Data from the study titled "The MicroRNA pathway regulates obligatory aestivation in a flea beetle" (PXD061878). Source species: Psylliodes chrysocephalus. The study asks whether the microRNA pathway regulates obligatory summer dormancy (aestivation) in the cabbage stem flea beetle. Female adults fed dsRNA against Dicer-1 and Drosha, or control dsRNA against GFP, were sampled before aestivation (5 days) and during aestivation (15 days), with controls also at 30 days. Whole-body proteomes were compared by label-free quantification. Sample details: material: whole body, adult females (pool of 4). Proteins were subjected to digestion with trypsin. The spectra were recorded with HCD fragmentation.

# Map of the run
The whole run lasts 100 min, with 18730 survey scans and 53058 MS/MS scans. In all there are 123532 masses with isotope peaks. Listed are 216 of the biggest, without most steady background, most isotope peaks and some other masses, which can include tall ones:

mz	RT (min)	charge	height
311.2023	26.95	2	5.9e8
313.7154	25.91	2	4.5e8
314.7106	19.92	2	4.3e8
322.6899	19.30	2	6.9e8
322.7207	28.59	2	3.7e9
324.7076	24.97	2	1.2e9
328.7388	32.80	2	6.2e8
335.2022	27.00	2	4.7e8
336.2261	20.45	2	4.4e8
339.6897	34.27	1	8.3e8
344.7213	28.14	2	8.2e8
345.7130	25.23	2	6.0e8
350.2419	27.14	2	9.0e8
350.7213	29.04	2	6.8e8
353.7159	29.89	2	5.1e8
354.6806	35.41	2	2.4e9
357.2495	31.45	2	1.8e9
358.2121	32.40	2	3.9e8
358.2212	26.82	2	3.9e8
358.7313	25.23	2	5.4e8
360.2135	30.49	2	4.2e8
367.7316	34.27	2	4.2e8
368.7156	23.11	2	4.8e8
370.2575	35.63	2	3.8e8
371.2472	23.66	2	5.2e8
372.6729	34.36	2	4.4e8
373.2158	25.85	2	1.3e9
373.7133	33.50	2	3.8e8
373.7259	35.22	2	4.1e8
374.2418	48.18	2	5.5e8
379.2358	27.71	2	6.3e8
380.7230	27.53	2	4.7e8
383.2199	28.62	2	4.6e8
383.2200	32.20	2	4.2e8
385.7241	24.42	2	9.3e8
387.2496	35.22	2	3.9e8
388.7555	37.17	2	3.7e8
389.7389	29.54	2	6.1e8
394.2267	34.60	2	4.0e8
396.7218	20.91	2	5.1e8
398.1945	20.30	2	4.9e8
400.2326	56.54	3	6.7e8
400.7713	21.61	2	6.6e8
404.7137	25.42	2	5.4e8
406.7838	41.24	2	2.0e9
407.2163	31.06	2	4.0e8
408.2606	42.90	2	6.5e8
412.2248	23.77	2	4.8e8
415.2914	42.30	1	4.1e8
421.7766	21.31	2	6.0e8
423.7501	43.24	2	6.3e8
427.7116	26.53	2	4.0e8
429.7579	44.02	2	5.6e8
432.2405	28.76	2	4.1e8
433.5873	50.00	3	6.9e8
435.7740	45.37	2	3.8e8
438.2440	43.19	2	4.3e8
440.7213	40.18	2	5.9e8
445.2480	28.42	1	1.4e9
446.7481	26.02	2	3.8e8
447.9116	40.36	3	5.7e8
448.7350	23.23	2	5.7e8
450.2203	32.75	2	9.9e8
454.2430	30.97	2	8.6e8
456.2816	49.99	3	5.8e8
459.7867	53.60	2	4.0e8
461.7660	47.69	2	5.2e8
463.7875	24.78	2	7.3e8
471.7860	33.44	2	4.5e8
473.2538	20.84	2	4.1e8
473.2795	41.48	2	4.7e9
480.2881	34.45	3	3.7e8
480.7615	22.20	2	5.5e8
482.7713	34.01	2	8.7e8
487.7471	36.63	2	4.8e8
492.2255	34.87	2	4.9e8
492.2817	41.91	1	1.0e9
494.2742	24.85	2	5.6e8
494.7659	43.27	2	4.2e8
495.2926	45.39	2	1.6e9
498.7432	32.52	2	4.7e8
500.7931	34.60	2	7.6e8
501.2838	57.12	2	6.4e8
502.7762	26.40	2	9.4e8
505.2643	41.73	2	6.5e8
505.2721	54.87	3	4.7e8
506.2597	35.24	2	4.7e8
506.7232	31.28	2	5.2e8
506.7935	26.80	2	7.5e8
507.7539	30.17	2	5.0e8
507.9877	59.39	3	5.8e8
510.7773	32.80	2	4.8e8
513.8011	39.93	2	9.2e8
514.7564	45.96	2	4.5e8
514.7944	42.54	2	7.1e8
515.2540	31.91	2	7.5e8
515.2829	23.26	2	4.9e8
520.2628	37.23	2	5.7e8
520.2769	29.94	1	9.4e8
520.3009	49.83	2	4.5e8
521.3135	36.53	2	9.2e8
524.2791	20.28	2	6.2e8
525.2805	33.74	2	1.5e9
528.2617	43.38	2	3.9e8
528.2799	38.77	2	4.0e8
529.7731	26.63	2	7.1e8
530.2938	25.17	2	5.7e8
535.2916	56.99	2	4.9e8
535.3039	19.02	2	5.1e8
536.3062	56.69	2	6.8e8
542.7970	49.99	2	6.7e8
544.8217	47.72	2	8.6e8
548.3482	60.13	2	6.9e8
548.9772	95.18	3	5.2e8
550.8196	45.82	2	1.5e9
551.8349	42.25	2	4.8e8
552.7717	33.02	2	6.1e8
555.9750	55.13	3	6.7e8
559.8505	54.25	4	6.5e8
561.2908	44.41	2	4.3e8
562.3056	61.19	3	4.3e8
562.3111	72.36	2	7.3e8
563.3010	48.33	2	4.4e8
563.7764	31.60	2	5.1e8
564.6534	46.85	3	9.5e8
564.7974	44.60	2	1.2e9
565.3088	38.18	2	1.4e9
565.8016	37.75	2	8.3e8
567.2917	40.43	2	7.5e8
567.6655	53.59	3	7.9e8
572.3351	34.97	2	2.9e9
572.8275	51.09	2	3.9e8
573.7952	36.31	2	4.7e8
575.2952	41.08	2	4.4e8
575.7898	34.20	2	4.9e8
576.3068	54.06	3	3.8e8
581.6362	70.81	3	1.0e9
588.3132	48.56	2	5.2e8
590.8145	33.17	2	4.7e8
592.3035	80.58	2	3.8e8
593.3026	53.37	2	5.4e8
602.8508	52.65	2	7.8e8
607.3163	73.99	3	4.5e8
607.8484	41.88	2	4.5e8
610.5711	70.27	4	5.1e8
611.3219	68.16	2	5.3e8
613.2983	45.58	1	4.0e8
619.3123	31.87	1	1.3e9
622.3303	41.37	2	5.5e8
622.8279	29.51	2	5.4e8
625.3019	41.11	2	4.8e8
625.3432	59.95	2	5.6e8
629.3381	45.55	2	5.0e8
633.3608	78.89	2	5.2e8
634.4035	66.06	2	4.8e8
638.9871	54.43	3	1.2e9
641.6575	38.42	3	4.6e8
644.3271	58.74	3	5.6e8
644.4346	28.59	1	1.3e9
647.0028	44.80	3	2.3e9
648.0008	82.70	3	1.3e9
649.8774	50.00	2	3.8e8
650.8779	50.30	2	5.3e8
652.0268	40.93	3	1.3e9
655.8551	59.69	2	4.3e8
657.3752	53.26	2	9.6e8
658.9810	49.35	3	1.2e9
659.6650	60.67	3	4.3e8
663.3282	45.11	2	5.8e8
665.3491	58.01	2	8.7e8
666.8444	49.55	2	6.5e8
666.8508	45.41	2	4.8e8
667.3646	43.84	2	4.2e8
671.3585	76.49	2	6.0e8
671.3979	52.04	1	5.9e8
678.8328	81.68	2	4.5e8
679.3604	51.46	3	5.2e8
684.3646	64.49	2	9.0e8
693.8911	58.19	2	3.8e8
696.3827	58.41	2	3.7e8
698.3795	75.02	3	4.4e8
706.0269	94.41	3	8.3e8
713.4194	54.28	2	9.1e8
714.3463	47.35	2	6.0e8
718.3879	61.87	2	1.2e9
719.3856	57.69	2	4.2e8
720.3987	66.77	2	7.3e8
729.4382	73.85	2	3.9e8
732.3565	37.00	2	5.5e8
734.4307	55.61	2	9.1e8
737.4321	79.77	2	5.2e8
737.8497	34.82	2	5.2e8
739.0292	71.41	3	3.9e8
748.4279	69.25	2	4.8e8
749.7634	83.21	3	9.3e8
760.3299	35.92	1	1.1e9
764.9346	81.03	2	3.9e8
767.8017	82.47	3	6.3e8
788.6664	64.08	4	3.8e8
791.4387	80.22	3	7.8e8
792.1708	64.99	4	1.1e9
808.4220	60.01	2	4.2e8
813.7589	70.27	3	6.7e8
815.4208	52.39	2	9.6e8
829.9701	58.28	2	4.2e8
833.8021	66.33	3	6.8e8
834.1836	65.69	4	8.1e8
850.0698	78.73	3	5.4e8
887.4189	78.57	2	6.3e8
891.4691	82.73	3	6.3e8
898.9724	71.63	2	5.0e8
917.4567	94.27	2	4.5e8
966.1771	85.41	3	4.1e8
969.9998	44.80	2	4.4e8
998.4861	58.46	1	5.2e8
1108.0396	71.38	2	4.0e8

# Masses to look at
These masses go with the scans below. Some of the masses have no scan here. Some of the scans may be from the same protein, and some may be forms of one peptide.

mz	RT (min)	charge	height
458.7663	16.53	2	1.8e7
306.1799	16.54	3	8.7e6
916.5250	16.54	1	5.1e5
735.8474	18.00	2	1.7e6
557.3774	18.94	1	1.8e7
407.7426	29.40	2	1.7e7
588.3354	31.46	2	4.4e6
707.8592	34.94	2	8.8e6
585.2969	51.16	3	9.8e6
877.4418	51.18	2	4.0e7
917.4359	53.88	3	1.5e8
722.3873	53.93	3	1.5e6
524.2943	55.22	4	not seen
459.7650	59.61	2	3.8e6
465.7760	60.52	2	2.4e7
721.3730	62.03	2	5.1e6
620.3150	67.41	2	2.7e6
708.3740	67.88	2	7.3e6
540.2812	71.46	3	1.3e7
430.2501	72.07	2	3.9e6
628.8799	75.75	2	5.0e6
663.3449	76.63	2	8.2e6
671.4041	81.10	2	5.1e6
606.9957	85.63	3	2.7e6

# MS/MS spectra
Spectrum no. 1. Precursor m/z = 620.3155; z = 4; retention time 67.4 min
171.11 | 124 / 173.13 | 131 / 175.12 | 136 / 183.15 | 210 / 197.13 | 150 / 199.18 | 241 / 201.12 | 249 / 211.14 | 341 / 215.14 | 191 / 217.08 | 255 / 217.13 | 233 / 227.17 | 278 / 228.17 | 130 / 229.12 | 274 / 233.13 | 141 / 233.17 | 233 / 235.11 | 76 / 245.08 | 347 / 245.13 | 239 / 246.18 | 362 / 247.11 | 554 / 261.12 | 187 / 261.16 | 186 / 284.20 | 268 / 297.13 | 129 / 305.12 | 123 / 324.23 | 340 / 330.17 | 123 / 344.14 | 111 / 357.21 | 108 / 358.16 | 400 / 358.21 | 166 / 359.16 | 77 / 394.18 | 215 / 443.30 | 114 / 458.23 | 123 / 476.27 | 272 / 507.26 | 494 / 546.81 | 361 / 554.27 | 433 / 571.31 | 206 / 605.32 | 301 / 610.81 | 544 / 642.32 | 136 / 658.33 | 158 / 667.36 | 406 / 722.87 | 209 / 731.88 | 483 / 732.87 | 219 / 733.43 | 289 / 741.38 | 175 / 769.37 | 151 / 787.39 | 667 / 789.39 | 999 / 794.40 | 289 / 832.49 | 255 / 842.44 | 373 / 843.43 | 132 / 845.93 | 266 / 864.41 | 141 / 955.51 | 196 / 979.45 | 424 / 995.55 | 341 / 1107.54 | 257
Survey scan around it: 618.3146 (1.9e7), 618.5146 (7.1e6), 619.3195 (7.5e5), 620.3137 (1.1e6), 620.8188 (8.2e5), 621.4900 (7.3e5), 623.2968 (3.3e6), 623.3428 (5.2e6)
Labelled peaks:
246.18  y2 +VK
476.27  y4 +TE
605.32  y5 +E
864.41  y7 +C(cam)V
979.45  y8 +D
1107.54  y9 +K
554.27  y9++
610.81  y10++ +L
667.36  y11++ +L
731.88  y12++ +E
789.39  y13++ +D
845.93  y14++ +L
228.17  b2 +VK
458.23  b4 +DD
571.31  b5 +L
658.33  b6 +S
787.39  b7 +E
357.21  y3-H2O
722.87  y12-H2O++
211.14  b2-NH3
769.37  b7-H2O
741.38  b13-NH3++
173.13  int. LS-CO
199.18  int. LL-CO
201.12  int. LS
217.08  int. SE
227.17  int. LL
229.12  int. DL
245.08  int. DE
330.17  int. LSE
344.14  int. DDL
358.16  int. ELD
359.16  int. KDD
Suggested sequence: VKDDLSELDELLKDC(cam)VETEVK picked at isotope +1 (confidence 99%)

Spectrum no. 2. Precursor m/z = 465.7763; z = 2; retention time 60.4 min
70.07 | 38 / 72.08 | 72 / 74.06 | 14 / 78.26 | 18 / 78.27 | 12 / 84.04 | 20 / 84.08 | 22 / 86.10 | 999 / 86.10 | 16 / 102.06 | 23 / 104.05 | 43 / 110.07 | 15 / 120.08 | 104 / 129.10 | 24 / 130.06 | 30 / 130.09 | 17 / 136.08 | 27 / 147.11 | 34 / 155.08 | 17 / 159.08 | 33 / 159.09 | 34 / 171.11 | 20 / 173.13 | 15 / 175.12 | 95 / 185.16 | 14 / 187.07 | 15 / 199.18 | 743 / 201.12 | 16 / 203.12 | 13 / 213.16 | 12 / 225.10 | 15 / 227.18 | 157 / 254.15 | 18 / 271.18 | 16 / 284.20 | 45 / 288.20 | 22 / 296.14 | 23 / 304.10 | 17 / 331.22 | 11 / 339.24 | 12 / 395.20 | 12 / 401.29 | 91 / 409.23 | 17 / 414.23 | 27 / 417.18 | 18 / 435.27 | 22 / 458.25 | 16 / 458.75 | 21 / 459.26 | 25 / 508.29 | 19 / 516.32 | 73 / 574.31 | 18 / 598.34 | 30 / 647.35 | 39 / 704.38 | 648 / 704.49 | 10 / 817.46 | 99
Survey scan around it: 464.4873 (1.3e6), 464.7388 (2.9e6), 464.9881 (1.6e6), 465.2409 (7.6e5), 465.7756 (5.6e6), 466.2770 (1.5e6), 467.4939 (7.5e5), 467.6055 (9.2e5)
Labelled peaks:
175.12  y1 +R
288.20  y2 +L
401.29  y3 +L
516.32  y4 +D
647.35  y5 +M
704.38  y6 +G
817.46  y7 +L
409.23  y7++
227.18  b2 +LL
284.20  b3 +G
271.18  y2-NH3
199.18  a2
171.11  int. LG
304.10  int. GMD
417.18  int. LGMD
86.10  Imm-L/I
104.05  Imm-M
Suggested sequence: LLGMDLLR (confidence 99%)

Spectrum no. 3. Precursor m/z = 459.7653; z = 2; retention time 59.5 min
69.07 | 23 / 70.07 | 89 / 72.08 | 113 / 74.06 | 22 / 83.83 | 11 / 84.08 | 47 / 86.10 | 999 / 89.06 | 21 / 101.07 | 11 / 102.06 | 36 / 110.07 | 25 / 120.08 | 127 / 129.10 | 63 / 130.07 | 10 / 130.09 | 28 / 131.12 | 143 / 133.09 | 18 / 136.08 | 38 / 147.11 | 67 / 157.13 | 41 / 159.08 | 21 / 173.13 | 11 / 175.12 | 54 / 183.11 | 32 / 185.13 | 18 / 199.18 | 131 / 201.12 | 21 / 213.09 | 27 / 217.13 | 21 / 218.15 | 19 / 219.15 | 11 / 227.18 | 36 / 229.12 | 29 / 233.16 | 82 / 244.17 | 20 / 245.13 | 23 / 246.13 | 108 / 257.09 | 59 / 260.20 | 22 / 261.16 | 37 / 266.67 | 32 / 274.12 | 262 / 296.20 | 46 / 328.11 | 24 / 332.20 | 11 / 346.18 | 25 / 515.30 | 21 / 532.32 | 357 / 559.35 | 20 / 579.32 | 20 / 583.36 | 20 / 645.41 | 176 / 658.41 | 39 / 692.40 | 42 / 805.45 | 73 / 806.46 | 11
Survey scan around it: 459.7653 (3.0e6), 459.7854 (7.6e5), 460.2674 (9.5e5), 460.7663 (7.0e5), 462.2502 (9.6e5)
Labelled peaks:
175.12  y1 +R
532.32  y4 +PFL
266.67  y4++
645.41  y5 +L
274.12  b2 +LC(cam)
515.30  y4-NH3
246.13  a2
217.13  int. PF-CO
233.16  int. FL-CO
245.13  int. PF
261.16  int. FL
70.07  Imm-P
86.10  Imm-L/I
120.08  Imm-F
Suggested sequence: LC(cam)LPFLR (confidence 95%)

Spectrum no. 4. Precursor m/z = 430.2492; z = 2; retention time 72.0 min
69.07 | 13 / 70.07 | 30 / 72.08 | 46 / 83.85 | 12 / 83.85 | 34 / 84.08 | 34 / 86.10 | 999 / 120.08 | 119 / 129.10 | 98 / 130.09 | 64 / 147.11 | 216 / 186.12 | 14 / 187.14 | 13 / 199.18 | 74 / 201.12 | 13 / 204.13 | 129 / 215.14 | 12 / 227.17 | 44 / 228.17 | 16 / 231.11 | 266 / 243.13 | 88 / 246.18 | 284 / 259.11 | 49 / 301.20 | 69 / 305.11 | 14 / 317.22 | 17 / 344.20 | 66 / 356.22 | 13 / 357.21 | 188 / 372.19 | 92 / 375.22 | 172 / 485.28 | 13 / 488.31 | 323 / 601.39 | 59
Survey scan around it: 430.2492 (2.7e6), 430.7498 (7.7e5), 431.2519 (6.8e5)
Labelled peaks:
147.11  y1 +K
246.18  y2 +V
375.22  y3 +E
488.31  y4 +L
601.39  y5 +I
301.20  y5++
259.11  b2 +(pyro)-QF
372.19  b3 +I
485.28  b4 +L
129.10  y1-H2O
130.09  y1-NH3
228.17  y2-H2O
357.21  y3-H2O
231.11  a2
344.20  a3
199.18  int. IL-CO
215.14  int. LE-CO
227.17  int. IL
243.13  int. LE
356.22  int. ILE
72.08  Imm-V
84.08  Imm-K-NH3
86.10  Imm-L/I
120.08  Imm-F
Suggested sequence: (pyro)-QFILEVK (confidence 85%) / anything else (confidence 15%)

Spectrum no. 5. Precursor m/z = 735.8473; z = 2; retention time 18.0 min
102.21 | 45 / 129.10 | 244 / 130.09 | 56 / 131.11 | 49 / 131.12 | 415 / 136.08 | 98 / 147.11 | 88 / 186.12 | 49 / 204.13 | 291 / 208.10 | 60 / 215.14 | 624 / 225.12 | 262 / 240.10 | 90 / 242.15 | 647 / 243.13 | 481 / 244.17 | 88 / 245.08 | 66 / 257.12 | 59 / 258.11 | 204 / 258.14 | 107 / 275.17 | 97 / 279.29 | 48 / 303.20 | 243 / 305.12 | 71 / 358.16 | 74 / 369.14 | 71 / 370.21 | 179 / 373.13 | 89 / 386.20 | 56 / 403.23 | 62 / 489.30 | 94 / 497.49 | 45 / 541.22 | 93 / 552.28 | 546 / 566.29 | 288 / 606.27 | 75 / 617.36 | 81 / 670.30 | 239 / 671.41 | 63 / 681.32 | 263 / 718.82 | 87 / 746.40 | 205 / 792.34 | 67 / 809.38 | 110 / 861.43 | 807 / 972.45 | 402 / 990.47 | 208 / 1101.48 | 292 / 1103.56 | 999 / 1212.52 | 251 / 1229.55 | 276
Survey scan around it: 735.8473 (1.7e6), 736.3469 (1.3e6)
Labelled peaks:
147.11  y1 +K
275.17  y2 +Q
403.23  y3 +Q
566.29  y4 +Y
681.32  y5 +D
809.38  y6 +Q
972.45  y7 +Y
1101.48  y8 +E
1229.55  y9 +Q
242.15  b2 +LQ
370.21  b3 +Q
129.10  y1-H2O
130.09  y1-NH3
258.14  y2-NH3
386.20  y3-NH3
792.34  y6-NH3
1212.52  y9-NH3
606.27  y9-H2O++
670.30  y10-H2O++
225.12  b2-NH3
136.08  Imm-Y
Suggested sequence: LQQEYQDYQQK (confidence 99%)

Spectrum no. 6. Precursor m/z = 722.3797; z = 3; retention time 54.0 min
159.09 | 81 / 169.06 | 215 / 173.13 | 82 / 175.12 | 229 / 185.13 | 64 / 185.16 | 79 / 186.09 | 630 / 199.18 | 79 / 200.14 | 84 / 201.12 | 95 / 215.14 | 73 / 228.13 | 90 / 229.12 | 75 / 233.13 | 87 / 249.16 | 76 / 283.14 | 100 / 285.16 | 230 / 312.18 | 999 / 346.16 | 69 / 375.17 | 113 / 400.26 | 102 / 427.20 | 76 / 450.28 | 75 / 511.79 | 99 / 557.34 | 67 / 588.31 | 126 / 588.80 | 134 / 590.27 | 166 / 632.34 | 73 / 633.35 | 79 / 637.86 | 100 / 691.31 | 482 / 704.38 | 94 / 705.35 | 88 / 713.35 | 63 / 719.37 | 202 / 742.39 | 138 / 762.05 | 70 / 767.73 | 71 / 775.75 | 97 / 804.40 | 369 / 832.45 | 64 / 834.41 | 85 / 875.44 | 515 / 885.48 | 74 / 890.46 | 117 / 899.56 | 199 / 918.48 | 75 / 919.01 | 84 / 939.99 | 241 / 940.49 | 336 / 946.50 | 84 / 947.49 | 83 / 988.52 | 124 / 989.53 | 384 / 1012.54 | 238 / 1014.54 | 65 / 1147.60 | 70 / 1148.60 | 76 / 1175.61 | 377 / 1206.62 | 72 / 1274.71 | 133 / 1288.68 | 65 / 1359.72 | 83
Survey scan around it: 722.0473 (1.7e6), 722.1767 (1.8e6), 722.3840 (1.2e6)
Labelled peaks: none
Suggested sequence: not identified

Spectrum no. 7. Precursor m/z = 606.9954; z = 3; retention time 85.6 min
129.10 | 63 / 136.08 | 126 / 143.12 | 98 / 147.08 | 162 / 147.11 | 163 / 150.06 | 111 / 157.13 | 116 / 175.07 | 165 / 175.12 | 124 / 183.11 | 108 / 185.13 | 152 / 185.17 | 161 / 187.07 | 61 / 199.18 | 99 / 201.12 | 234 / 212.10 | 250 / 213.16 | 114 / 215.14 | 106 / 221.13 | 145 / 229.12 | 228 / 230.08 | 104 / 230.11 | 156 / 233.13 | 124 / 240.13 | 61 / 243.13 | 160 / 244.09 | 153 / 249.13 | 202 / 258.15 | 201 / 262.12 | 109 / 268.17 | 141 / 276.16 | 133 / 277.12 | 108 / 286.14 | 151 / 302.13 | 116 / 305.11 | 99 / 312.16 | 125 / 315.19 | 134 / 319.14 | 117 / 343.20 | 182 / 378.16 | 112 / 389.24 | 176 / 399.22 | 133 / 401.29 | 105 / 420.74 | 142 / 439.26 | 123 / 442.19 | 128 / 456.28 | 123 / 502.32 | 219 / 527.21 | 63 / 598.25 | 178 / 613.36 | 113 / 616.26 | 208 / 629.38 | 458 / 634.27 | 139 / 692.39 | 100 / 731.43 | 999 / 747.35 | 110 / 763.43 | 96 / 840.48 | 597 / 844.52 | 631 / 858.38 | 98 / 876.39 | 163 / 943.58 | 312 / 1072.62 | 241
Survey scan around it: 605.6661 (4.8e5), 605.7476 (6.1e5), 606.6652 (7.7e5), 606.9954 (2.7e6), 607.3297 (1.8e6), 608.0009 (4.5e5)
Labelled peaks:
147.11  y1 +K
276.16  y2 +E
389.24  y3 +L
502.32  y4 +L
731.43  y6 +TQ
844.52  y7 +I
943.58  y8 +V
1072.62  y9 +E
175.07  b2 +SS
634.27  b7
747.35  b8 +L
876.39  b9 +E
129.10  y1-H2O
258.15  y2-H2O
613.36  y5-NH3
244.09  b3-H2O
616.26  b7-H2O
858.38  b9-H2O
147.08  a2
302.13  int. ATE
343.20  int. ITQ
456.28  int. ITQL
Suggested sequence: SSSATEALEVITQLLEK (confidence 99%)

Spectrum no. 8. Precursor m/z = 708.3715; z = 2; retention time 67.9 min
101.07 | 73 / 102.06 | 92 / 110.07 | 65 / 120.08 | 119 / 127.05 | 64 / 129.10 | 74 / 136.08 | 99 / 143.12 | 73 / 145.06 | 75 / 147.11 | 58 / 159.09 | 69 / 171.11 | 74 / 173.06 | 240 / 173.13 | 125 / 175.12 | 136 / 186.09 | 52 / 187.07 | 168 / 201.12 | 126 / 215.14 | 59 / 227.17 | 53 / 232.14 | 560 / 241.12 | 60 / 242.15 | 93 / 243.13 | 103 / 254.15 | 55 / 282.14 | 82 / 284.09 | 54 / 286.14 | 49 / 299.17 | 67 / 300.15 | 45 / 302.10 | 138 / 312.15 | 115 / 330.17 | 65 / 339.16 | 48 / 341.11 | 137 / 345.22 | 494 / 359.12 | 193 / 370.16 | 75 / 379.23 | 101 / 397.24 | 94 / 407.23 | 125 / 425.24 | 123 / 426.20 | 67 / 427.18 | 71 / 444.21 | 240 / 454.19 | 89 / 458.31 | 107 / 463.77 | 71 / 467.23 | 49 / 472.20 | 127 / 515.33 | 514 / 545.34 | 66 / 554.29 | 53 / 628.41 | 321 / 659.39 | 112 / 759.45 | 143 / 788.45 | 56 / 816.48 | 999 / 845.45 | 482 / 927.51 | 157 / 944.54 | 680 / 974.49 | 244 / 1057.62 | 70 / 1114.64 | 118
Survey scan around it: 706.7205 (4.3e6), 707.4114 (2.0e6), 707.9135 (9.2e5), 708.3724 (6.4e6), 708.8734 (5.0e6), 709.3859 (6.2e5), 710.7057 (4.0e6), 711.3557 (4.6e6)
Labelled peaks:
175.12  y1 +R
232.14  y2 +G
345.22  y3 +L
458.31  y4 +I
515.33  y5 +G
628.41  y6 +I
759.45  y7 +M
816.48  y8 +G
944.54  y9 +Q
1057.62  y10 +L
1114.64  y11 +G
173.06  b2 +GD
302.10  b3 +E
359.12  b4 +G
472.20  b5 +L
927.51  y9-NH3
284.09  b3-H2O
341.11  b4-H2O
454.19  b5-H2O
145.06  a2
444.21  a5
143.12  int. GL-CO
171.11  int. GL
186.09  int. QG
187.07  int. EG
227.17  int. IL
242.15  int. LQ
299.17  int. GLQ
101.07  Imm-Q
102.06  Imm-E
Suggested sequence: GDEGLQGMIGILGR (confidence 99%)

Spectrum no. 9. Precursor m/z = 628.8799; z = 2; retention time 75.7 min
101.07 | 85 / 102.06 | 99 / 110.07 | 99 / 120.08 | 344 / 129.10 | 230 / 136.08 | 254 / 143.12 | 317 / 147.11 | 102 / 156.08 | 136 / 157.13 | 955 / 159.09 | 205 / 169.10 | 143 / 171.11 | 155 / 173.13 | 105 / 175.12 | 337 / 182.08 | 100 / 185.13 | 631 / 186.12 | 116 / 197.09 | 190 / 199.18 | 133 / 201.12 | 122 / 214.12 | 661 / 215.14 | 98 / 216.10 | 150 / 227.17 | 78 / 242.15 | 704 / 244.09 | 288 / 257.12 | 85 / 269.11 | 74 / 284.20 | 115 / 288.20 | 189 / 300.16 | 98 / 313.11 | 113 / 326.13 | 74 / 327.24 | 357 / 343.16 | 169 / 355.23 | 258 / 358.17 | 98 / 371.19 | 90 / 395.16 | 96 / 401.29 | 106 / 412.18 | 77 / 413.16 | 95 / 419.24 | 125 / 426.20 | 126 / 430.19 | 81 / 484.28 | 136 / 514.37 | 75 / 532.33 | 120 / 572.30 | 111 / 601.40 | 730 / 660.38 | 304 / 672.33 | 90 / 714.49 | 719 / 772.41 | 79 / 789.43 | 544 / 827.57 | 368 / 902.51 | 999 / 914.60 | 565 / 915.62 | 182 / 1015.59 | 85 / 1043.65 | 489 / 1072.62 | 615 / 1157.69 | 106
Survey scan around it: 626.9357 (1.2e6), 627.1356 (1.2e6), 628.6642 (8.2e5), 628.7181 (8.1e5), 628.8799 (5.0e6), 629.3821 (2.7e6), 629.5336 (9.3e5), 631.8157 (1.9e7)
Labelled peaks:
175.12  y1 +R
288.20  y2 +L
401.29  y3 +L
514.37  y4 +L
601.40  y5 +S
714.49  y6 +I
827.57  y7 +L
914.60  y8 +S
1043.65  y9 +E
1157.69  y10 +N
214.12  b2 +VN
343.16  b3 +E
430.19  b4 +S
197.09  b2-NH3
326.13  b3-NH3
412.18  b4-H2O
413.16  b4-NH3
186.12  a2
102.06  Imm-E
Suggested sequence: VNESLISLLLR (confidence 99%)

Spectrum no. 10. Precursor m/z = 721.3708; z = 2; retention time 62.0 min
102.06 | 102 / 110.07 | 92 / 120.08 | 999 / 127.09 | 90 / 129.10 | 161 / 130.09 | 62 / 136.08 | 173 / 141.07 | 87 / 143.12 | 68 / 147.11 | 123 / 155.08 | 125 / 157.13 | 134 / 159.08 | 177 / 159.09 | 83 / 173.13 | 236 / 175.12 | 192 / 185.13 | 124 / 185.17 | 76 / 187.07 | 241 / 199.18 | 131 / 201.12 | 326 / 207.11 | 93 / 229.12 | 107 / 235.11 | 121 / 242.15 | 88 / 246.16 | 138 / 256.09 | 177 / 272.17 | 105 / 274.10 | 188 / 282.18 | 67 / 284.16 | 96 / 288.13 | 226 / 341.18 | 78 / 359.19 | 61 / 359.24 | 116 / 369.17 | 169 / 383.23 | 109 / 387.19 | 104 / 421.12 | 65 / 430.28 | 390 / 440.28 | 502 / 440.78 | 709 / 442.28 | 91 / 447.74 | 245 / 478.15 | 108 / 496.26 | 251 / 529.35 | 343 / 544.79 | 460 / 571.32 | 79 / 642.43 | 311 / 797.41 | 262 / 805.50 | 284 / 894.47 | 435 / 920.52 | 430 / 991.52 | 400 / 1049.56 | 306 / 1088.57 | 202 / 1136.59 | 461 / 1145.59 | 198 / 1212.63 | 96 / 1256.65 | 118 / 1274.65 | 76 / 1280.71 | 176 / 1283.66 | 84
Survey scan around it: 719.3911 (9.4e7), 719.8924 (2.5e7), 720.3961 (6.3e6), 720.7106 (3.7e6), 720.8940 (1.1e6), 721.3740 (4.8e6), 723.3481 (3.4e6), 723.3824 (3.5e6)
Labelled peaks:
175.12  y1 +R
246.16  y2 +A
359.24  y3 +L
430.28  y4 +A
529.35  y5 +V
642.43  y6 +L
805.50  y7 +Y
920.52  y8 +D
1049.56  y9 +E
1136.59  y10 +S
1283.66  y11 +F
159.08  b2 +GT
141.07  b2-H2O
288.13  b3-H2O
102.06  Imm-E
120.08  Imm-F
136.08  Imm-Y
Suggested sequence: GTFSEDYLVALAR (confidence 99%)

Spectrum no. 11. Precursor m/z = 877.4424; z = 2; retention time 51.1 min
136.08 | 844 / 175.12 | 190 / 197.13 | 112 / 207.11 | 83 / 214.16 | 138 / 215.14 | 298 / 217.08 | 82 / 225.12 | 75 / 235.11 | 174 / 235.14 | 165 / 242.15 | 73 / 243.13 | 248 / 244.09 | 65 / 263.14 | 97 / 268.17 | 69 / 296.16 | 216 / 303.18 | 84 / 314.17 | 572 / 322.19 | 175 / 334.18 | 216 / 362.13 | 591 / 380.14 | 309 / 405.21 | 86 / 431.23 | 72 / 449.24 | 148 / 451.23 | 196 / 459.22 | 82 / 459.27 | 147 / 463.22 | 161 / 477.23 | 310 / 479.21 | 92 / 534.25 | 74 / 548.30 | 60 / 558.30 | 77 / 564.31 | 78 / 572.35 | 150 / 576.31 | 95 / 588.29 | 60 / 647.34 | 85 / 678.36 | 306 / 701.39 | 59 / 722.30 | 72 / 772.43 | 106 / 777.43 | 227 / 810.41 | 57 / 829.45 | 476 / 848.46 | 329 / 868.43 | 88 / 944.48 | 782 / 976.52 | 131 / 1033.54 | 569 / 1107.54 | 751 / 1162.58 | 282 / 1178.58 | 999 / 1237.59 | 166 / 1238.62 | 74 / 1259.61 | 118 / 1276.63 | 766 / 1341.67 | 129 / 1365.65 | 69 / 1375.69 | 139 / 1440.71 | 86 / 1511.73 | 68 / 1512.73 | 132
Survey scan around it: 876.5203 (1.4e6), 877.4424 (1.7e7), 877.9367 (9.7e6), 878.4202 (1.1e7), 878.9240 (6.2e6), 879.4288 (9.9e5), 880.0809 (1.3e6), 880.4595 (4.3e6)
Labelled peaks:
175.12  y1 +R
810.41  y6
1237.59  y10
1365.65  y11 +Q
1512.73  y12 +F
242.15  b2 +QI
1162.58  y9-H2O
225.12  b2-NH3
214.16  a2
868.43  prec-H2O++
136.08  Imm-Y
Suggested sequence: QIFQGQNQMYEVLR (confidence 90%)

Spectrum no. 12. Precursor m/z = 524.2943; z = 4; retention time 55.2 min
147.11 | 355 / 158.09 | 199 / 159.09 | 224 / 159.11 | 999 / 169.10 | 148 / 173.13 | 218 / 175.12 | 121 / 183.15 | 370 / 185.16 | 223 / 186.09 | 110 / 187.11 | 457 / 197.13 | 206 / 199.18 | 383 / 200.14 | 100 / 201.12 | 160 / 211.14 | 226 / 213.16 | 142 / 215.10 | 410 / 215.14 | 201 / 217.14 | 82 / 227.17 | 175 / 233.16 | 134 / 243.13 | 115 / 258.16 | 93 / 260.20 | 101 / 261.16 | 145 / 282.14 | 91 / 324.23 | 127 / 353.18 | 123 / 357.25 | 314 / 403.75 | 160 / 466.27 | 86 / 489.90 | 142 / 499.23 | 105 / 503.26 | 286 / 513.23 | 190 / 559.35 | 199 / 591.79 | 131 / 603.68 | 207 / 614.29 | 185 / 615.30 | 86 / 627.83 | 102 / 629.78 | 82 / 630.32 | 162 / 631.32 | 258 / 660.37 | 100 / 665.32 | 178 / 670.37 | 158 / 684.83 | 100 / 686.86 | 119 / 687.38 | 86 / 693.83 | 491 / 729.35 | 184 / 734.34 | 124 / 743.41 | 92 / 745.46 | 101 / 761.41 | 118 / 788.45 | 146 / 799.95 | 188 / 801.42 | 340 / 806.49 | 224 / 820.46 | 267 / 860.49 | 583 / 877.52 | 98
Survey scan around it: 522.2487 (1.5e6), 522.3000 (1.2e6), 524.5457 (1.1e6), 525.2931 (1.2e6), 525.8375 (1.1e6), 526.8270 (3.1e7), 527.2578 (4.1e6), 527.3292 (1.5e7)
Labelled peaks:
147.11  y1 +K
260.20  y2 +I
357.25  y3 +P
630.32  y11++
686.86  y12++ +L
743.41  y13++ +I
799.95  y14++ +L
603.68  y16+++ +PI
215.10  b2 +VD
187.11  a2
Suggested sequence: VDAPILILHAEDDHVVPIK (confidence 90%)

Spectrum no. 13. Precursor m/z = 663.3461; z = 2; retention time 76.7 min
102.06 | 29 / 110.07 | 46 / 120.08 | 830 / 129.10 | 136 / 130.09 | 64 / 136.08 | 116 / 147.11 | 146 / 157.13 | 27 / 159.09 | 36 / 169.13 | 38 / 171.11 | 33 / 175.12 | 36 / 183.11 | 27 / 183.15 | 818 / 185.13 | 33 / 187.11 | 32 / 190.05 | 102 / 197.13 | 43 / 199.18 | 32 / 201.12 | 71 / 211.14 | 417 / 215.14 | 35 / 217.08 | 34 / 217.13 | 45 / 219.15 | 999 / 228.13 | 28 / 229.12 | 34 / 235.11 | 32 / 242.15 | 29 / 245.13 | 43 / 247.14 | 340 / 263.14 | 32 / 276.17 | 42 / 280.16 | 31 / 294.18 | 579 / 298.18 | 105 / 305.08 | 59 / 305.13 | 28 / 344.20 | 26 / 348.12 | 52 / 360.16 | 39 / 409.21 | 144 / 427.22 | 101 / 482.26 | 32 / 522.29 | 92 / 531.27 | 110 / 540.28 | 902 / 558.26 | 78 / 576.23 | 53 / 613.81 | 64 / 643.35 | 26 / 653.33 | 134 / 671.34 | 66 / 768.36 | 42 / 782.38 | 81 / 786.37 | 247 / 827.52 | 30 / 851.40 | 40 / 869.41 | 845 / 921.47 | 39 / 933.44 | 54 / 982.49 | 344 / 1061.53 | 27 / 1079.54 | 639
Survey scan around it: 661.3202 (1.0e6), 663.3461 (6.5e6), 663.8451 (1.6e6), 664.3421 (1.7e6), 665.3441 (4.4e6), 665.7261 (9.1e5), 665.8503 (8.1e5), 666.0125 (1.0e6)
Labelled peaks:
147.11  y1 +K
294.18  y2 +F
409.21  y3 +D
522.29  y4 +L
653.33  y5 +M
782.38  y6 +E
869.41  y7 +S
982.49  y8 +L
1079.54  y9 +P
540.28  y9++
613.81  y10++ +F
247.14  b2 +VF
344.20  b3 +P
129.10  y1-H2O
130.09  y1-NH3
276.17  y2-H2O
851.40  y7-H2O
1061.53  y9-H2O
531.27  y9-H2O++
219.15  a2
183.11  int. LS-H2O
183.15  int. PL-CO
201.12  int. LS
211.14  int. PL
217.08  int. SE
217.13  int. FP-CO
229.12  int. LD
245.13  int. FP
280.16  int. PLS-H2O
298.18  int. PLS
348.12  int. SEM
360.16  int. MLD
427.22  int. PLSE
558.26  int. PLSEM
671.34  int. PLSEML
102.06  Imm-E
120.08  Imm-F
Suggested sequence: VFPLSEMLDFK (confidence 99%)

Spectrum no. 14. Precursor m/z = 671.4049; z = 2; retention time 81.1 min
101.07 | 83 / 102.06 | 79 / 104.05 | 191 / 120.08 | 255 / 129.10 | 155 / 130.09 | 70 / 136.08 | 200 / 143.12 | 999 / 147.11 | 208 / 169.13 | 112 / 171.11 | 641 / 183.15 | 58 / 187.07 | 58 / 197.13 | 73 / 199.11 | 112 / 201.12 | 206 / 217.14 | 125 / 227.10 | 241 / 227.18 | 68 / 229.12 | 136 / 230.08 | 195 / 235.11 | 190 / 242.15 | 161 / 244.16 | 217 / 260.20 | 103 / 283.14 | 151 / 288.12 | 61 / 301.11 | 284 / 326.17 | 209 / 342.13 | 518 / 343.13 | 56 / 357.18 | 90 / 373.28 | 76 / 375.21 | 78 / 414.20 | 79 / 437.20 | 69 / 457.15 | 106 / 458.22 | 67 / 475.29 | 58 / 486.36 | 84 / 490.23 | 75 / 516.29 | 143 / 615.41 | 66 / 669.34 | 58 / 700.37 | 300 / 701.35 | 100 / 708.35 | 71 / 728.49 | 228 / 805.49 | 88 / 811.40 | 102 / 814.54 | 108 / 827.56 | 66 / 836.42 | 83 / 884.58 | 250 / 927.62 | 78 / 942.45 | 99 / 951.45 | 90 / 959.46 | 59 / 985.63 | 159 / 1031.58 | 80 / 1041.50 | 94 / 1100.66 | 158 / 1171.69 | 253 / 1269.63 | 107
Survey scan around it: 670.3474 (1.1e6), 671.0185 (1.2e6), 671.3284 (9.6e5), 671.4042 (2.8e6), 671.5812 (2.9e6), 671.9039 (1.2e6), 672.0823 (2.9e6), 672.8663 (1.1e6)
Labelled peaks:
147.11  y1 +K
260.20  y2 +L
373.28  y3 +L
486.36  y4 +L
615.41  y5 +E
728.49  y6 +L
827.56  y7 +V
884.58  y8 +G
985.63  y9 +T
1100.66  y10 +D
1171.69  y11 +A
171.11  b2 +GI
242.15  b3 +A
357.18  b4 +D
458.22  b5 +T
129.10  y1-H2O
130.09  y1-NH3
143.12  a2
288.12  int. ADT
102.06  Imm-E
Suggested sequence: GIADTGVLELLLK (confidence 99%)
Likely interfering peptide: IMDQHFGLVLDPEDLMQPIDMPK (4+), giving y2 244.16, y3 375.21, y4 490.23, y6 700.37, b8 942.45, y8 959.46, b11 1269.63

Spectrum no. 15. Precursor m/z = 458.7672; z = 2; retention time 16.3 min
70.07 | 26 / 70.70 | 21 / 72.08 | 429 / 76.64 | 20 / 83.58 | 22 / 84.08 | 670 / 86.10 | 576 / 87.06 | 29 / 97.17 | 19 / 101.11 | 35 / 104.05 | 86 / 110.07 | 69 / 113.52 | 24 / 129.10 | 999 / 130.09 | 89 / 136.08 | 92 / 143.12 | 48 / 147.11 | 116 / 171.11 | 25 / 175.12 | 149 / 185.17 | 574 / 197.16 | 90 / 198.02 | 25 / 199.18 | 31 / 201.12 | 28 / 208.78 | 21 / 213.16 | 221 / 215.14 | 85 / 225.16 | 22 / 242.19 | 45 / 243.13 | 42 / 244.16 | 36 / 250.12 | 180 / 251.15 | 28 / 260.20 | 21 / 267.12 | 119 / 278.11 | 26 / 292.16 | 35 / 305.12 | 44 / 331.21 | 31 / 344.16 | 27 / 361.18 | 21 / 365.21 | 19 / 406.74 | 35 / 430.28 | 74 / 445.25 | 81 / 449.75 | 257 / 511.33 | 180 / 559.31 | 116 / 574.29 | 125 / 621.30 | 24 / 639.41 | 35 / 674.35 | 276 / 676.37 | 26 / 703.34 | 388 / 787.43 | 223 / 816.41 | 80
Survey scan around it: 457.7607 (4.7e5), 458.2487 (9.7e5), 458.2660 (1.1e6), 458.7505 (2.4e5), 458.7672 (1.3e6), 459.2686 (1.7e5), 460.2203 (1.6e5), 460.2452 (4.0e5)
Labelled peaks:
175.12  y1 +R
331.21  y3 +VG
430.28  y4 +V
559.31  y5 +E
674.35  y6 +D
787.43  y7 +L
242.19  b2 +KL
225.16  b2-NH3
101.11  a1
449.75  prec-NH3++
72.08  Imm-V
84.08  Imm-K-NH3
86.10  Imm-L/I
Suggested sequence: KLDEVVGR picked at isotope +1 (confidence 99%)

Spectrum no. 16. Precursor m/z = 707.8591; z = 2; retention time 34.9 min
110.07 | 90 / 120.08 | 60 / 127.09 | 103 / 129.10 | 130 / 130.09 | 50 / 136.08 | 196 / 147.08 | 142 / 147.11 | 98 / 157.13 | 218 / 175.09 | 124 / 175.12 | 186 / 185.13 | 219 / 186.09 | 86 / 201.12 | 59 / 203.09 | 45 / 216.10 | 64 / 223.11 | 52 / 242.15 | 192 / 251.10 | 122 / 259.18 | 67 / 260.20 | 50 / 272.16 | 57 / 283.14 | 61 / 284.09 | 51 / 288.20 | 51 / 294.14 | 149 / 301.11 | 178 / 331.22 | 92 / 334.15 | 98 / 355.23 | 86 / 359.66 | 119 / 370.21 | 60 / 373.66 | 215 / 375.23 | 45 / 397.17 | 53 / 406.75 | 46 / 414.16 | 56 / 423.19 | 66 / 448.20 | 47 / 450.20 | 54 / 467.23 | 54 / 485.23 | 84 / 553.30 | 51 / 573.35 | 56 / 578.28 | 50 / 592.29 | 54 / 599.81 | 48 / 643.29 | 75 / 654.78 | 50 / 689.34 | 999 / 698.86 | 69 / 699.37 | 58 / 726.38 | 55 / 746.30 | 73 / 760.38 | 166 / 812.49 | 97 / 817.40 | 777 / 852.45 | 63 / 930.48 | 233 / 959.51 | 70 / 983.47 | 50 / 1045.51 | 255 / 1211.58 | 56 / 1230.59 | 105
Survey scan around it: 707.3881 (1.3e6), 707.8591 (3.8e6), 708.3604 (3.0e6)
Labelled peaks:
175.12  y1 +R
288.20  y2 +L
592.29  y5 +GSC(cam)
689.34  y6 +P
760.38  y7 +A
817.40  y8 +G
930.48  y9 +L
1045.51  y10 +D
1230.59  y12 +GQ
185.13  b2 +AL
242.15  b3 +G
370.21  b4 +Q
485.23  b5 +D
726.38  b8 +LGA
578.28  y11-H2O++
467.23  b5-H2O
157.13  a2
698.86  prec-H2O++
186.09  int. GQ
301.11  int. GQD
Suggested sequence: ALGQDLGAPGSC(cam)LR (confidence 99%)

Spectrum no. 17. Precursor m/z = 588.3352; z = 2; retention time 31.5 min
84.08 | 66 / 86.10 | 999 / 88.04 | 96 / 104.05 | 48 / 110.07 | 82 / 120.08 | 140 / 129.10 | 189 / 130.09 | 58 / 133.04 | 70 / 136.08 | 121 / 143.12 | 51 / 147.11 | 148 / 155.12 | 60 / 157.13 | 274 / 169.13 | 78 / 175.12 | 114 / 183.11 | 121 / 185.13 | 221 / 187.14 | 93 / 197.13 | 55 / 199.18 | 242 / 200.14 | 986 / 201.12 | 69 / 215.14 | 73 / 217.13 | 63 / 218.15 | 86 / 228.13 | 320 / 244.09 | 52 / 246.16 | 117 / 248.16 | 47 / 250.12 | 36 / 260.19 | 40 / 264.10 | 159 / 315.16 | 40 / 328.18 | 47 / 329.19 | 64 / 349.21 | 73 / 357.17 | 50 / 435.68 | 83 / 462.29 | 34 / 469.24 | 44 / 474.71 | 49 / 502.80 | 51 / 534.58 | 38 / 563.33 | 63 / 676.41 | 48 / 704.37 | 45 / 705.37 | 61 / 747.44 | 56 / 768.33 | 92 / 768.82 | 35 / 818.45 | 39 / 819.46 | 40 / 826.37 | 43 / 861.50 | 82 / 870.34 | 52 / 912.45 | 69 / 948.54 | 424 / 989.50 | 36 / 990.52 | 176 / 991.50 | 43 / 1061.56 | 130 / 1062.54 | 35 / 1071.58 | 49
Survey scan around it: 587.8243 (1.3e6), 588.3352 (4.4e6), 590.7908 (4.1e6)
Labelled peaks:
147.11  y1 +K
248.16  y2 +T
349.21  y3 +T
462.29  y4 +I
563.33  y5 +T
861.50  y8 +NAL
948.54  y9 +S
228.13  b2 +NI
315.16  b3 +S
129.10  y1-H2O
130.09  y1-NH3
200.14  a2
157.13  int. AL-CO
183.11  int. IS-H2O
185.13  int. AL
187.14  int. LT-CO
197.13  int. LT-H2O
201.12  int. IS
215.14  int. LT
84.08  Imm-K-NH3
86.10  Imm-L/I
Suggested sequence: NISNALTITTK (confidence 99%)

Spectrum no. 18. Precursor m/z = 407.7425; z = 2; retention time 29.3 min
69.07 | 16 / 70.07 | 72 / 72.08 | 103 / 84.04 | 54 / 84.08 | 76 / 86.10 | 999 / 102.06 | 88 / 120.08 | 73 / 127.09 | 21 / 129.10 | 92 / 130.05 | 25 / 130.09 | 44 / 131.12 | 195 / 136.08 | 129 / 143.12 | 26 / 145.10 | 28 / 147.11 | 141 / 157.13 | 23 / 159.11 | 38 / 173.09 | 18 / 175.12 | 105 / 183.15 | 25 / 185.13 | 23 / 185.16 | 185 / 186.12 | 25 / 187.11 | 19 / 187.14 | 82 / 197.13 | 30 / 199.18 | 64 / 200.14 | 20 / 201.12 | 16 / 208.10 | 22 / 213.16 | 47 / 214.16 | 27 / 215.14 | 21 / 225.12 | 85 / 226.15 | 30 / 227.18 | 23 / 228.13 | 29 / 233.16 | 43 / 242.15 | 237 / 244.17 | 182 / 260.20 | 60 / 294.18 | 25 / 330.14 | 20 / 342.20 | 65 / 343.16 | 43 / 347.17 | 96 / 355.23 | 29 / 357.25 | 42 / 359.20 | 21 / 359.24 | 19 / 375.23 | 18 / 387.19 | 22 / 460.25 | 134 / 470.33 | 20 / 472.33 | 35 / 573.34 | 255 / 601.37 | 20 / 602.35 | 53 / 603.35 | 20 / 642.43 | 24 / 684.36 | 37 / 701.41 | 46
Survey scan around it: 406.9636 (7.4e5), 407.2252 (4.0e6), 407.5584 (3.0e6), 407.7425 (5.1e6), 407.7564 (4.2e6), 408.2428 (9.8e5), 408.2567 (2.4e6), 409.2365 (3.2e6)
Labelled peaks:
175.12  y1 +R
347.17  y3 +GD
460.25  y4 +L
573.34  y5 +L
242.15  b2 +LQ
355.23  b3 +L
330.14  y3-NH3
684.36  y6-NH3
342.20  y6-H2O++
225.12  b2-NH3
214.16  a2
199.18  int. LL-CO
227.18  int. LL
84.04  Imm-Q-NH3
86.10  Imm-L/I
Suggested sequence: LQLLGDR (confidence 85%) / anything else (confidence 15%)

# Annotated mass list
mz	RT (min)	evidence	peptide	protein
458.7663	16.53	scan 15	KLDEVVGR picked at isotope +1	Reverse transcriptase domain-containing protein (A0A9P0D5U8)
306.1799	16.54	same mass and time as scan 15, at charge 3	KLDEVVGR picked at isotope +1	Reverse transcriptase domain-containing protein (A0A9P0D5U8)
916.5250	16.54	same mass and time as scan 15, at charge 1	KLDEVVGR picked at isotope +1	Reverse transcriptase domain-containing protein (A0A9P0D5U8)
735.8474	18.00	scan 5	LQQEYQDYQQK	Reverse transcriptase domain-containing protein (A0A9P0D5U8)
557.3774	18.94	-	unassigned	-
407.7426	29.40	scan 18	LQLLGDR	Collagen IV NC1 domain-containing protein (A0A9P0D3D8)
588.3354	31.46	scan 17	NISNALTITTK	Secernin-2 (A0A9P0GGZ7)
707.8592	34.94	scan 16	ALGQDLGAPGSC(cam)LR	Collagen IV NC1 domain-containing protein (A0A9P0D3D8)
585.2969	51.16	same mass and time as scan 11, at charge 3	QIFQGQNQMYEVLR	Reverse transcriptase domain-containing protein (A0A9P0D5U8)
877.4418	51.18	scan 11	QIFQGQNQMYEVLR	Reverse transcriptase domain-containing protein (A0A9P0D5U8)
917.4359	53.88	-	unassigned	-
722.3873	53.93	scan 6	unassigned	-
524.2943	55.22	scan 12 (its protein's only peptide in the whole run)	VDAPILILHAEDDHVVPIK	AB hydrolase-1 domain-containing protein (A0A9P0C8Q5) (rests on one peptide)
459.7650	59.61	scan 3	LC(cam)LPFLR	E3 ubiquitin-protein ligase (A0A9P0CG08)
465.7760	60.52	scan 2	LLGMDLLR	Secernin-2 (A0A9P0GGZ7)
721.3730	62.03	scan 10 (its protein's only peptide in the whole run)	GTFSEDYLVALAR	XRN2-binding (XTBD) domain-containing protein (A0A9P0CJT0) (rests on one peptide)
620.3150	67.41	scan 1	VKDDLSELDELLKDC(cam)VETEVK picked at isotope +1	Secernin-2 (A0A9P0GGZ7)
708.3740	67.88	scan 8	GDEGLQGMIGILGR	Collagen IV NC1 domain-containing protein (A0A9P0D3D8)
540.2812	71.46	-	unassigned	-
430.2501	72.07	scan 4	(pyro)-QFILEVK	Reverse transcriptase domain-containing protein (A0A9P0D5U8)
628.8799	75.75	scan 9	VNESLISLLLR	E3 ubiquitin-protein ligase (A0A9P0CG08)
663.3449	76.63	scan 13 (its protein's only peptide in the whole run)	VFPLSEMLDFK	Novel acetylcholine receptor chaperone (A0A9P0CSH1) (rests on one peptide)
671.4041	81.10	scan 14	GIADTGVLELLLK	Uncharacterized protein (A0A9P0GG16)
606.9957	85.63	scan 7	SSSATEALEVITQLLEK	Secernin-2 (A0A9P0GGZ7)

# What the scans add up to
- Scans 1, 2, 7 and 17: 4 peptides of Secernin-2 (PSYICH_LOCUS9419, A0A9P0GGZ7). These scans cover residues 108-115, 121-137, 186-196 and 373-393 of its 396 residues.
- Scans 3 and 9: 2 peptides of E3 ubiquitin-protein ligase (PSYICH_LOCUS861, A0A9P0CG08). These scans cover residues 1122-1132 and 1690-1696 of its 1933 residues.
- Scans 4, 5, 11 and 15: 4 peptides of Reverse transcriptase domain-containing protein (PSYICH_LOCUS11509, A0A9P0D5U8). These scans cover residues 232-242, 276-289, 294-301 and 360-366 of its 464 residues.
- Scans 8, 16 and 18: 3 peptides of Collagen IV NC1 domain-containing protein (PSYICH_LOCUS9527, A0A9P0D3D8). These scans cover residues 102-115, 706-712 and 1574-1587 of its 1874 residues.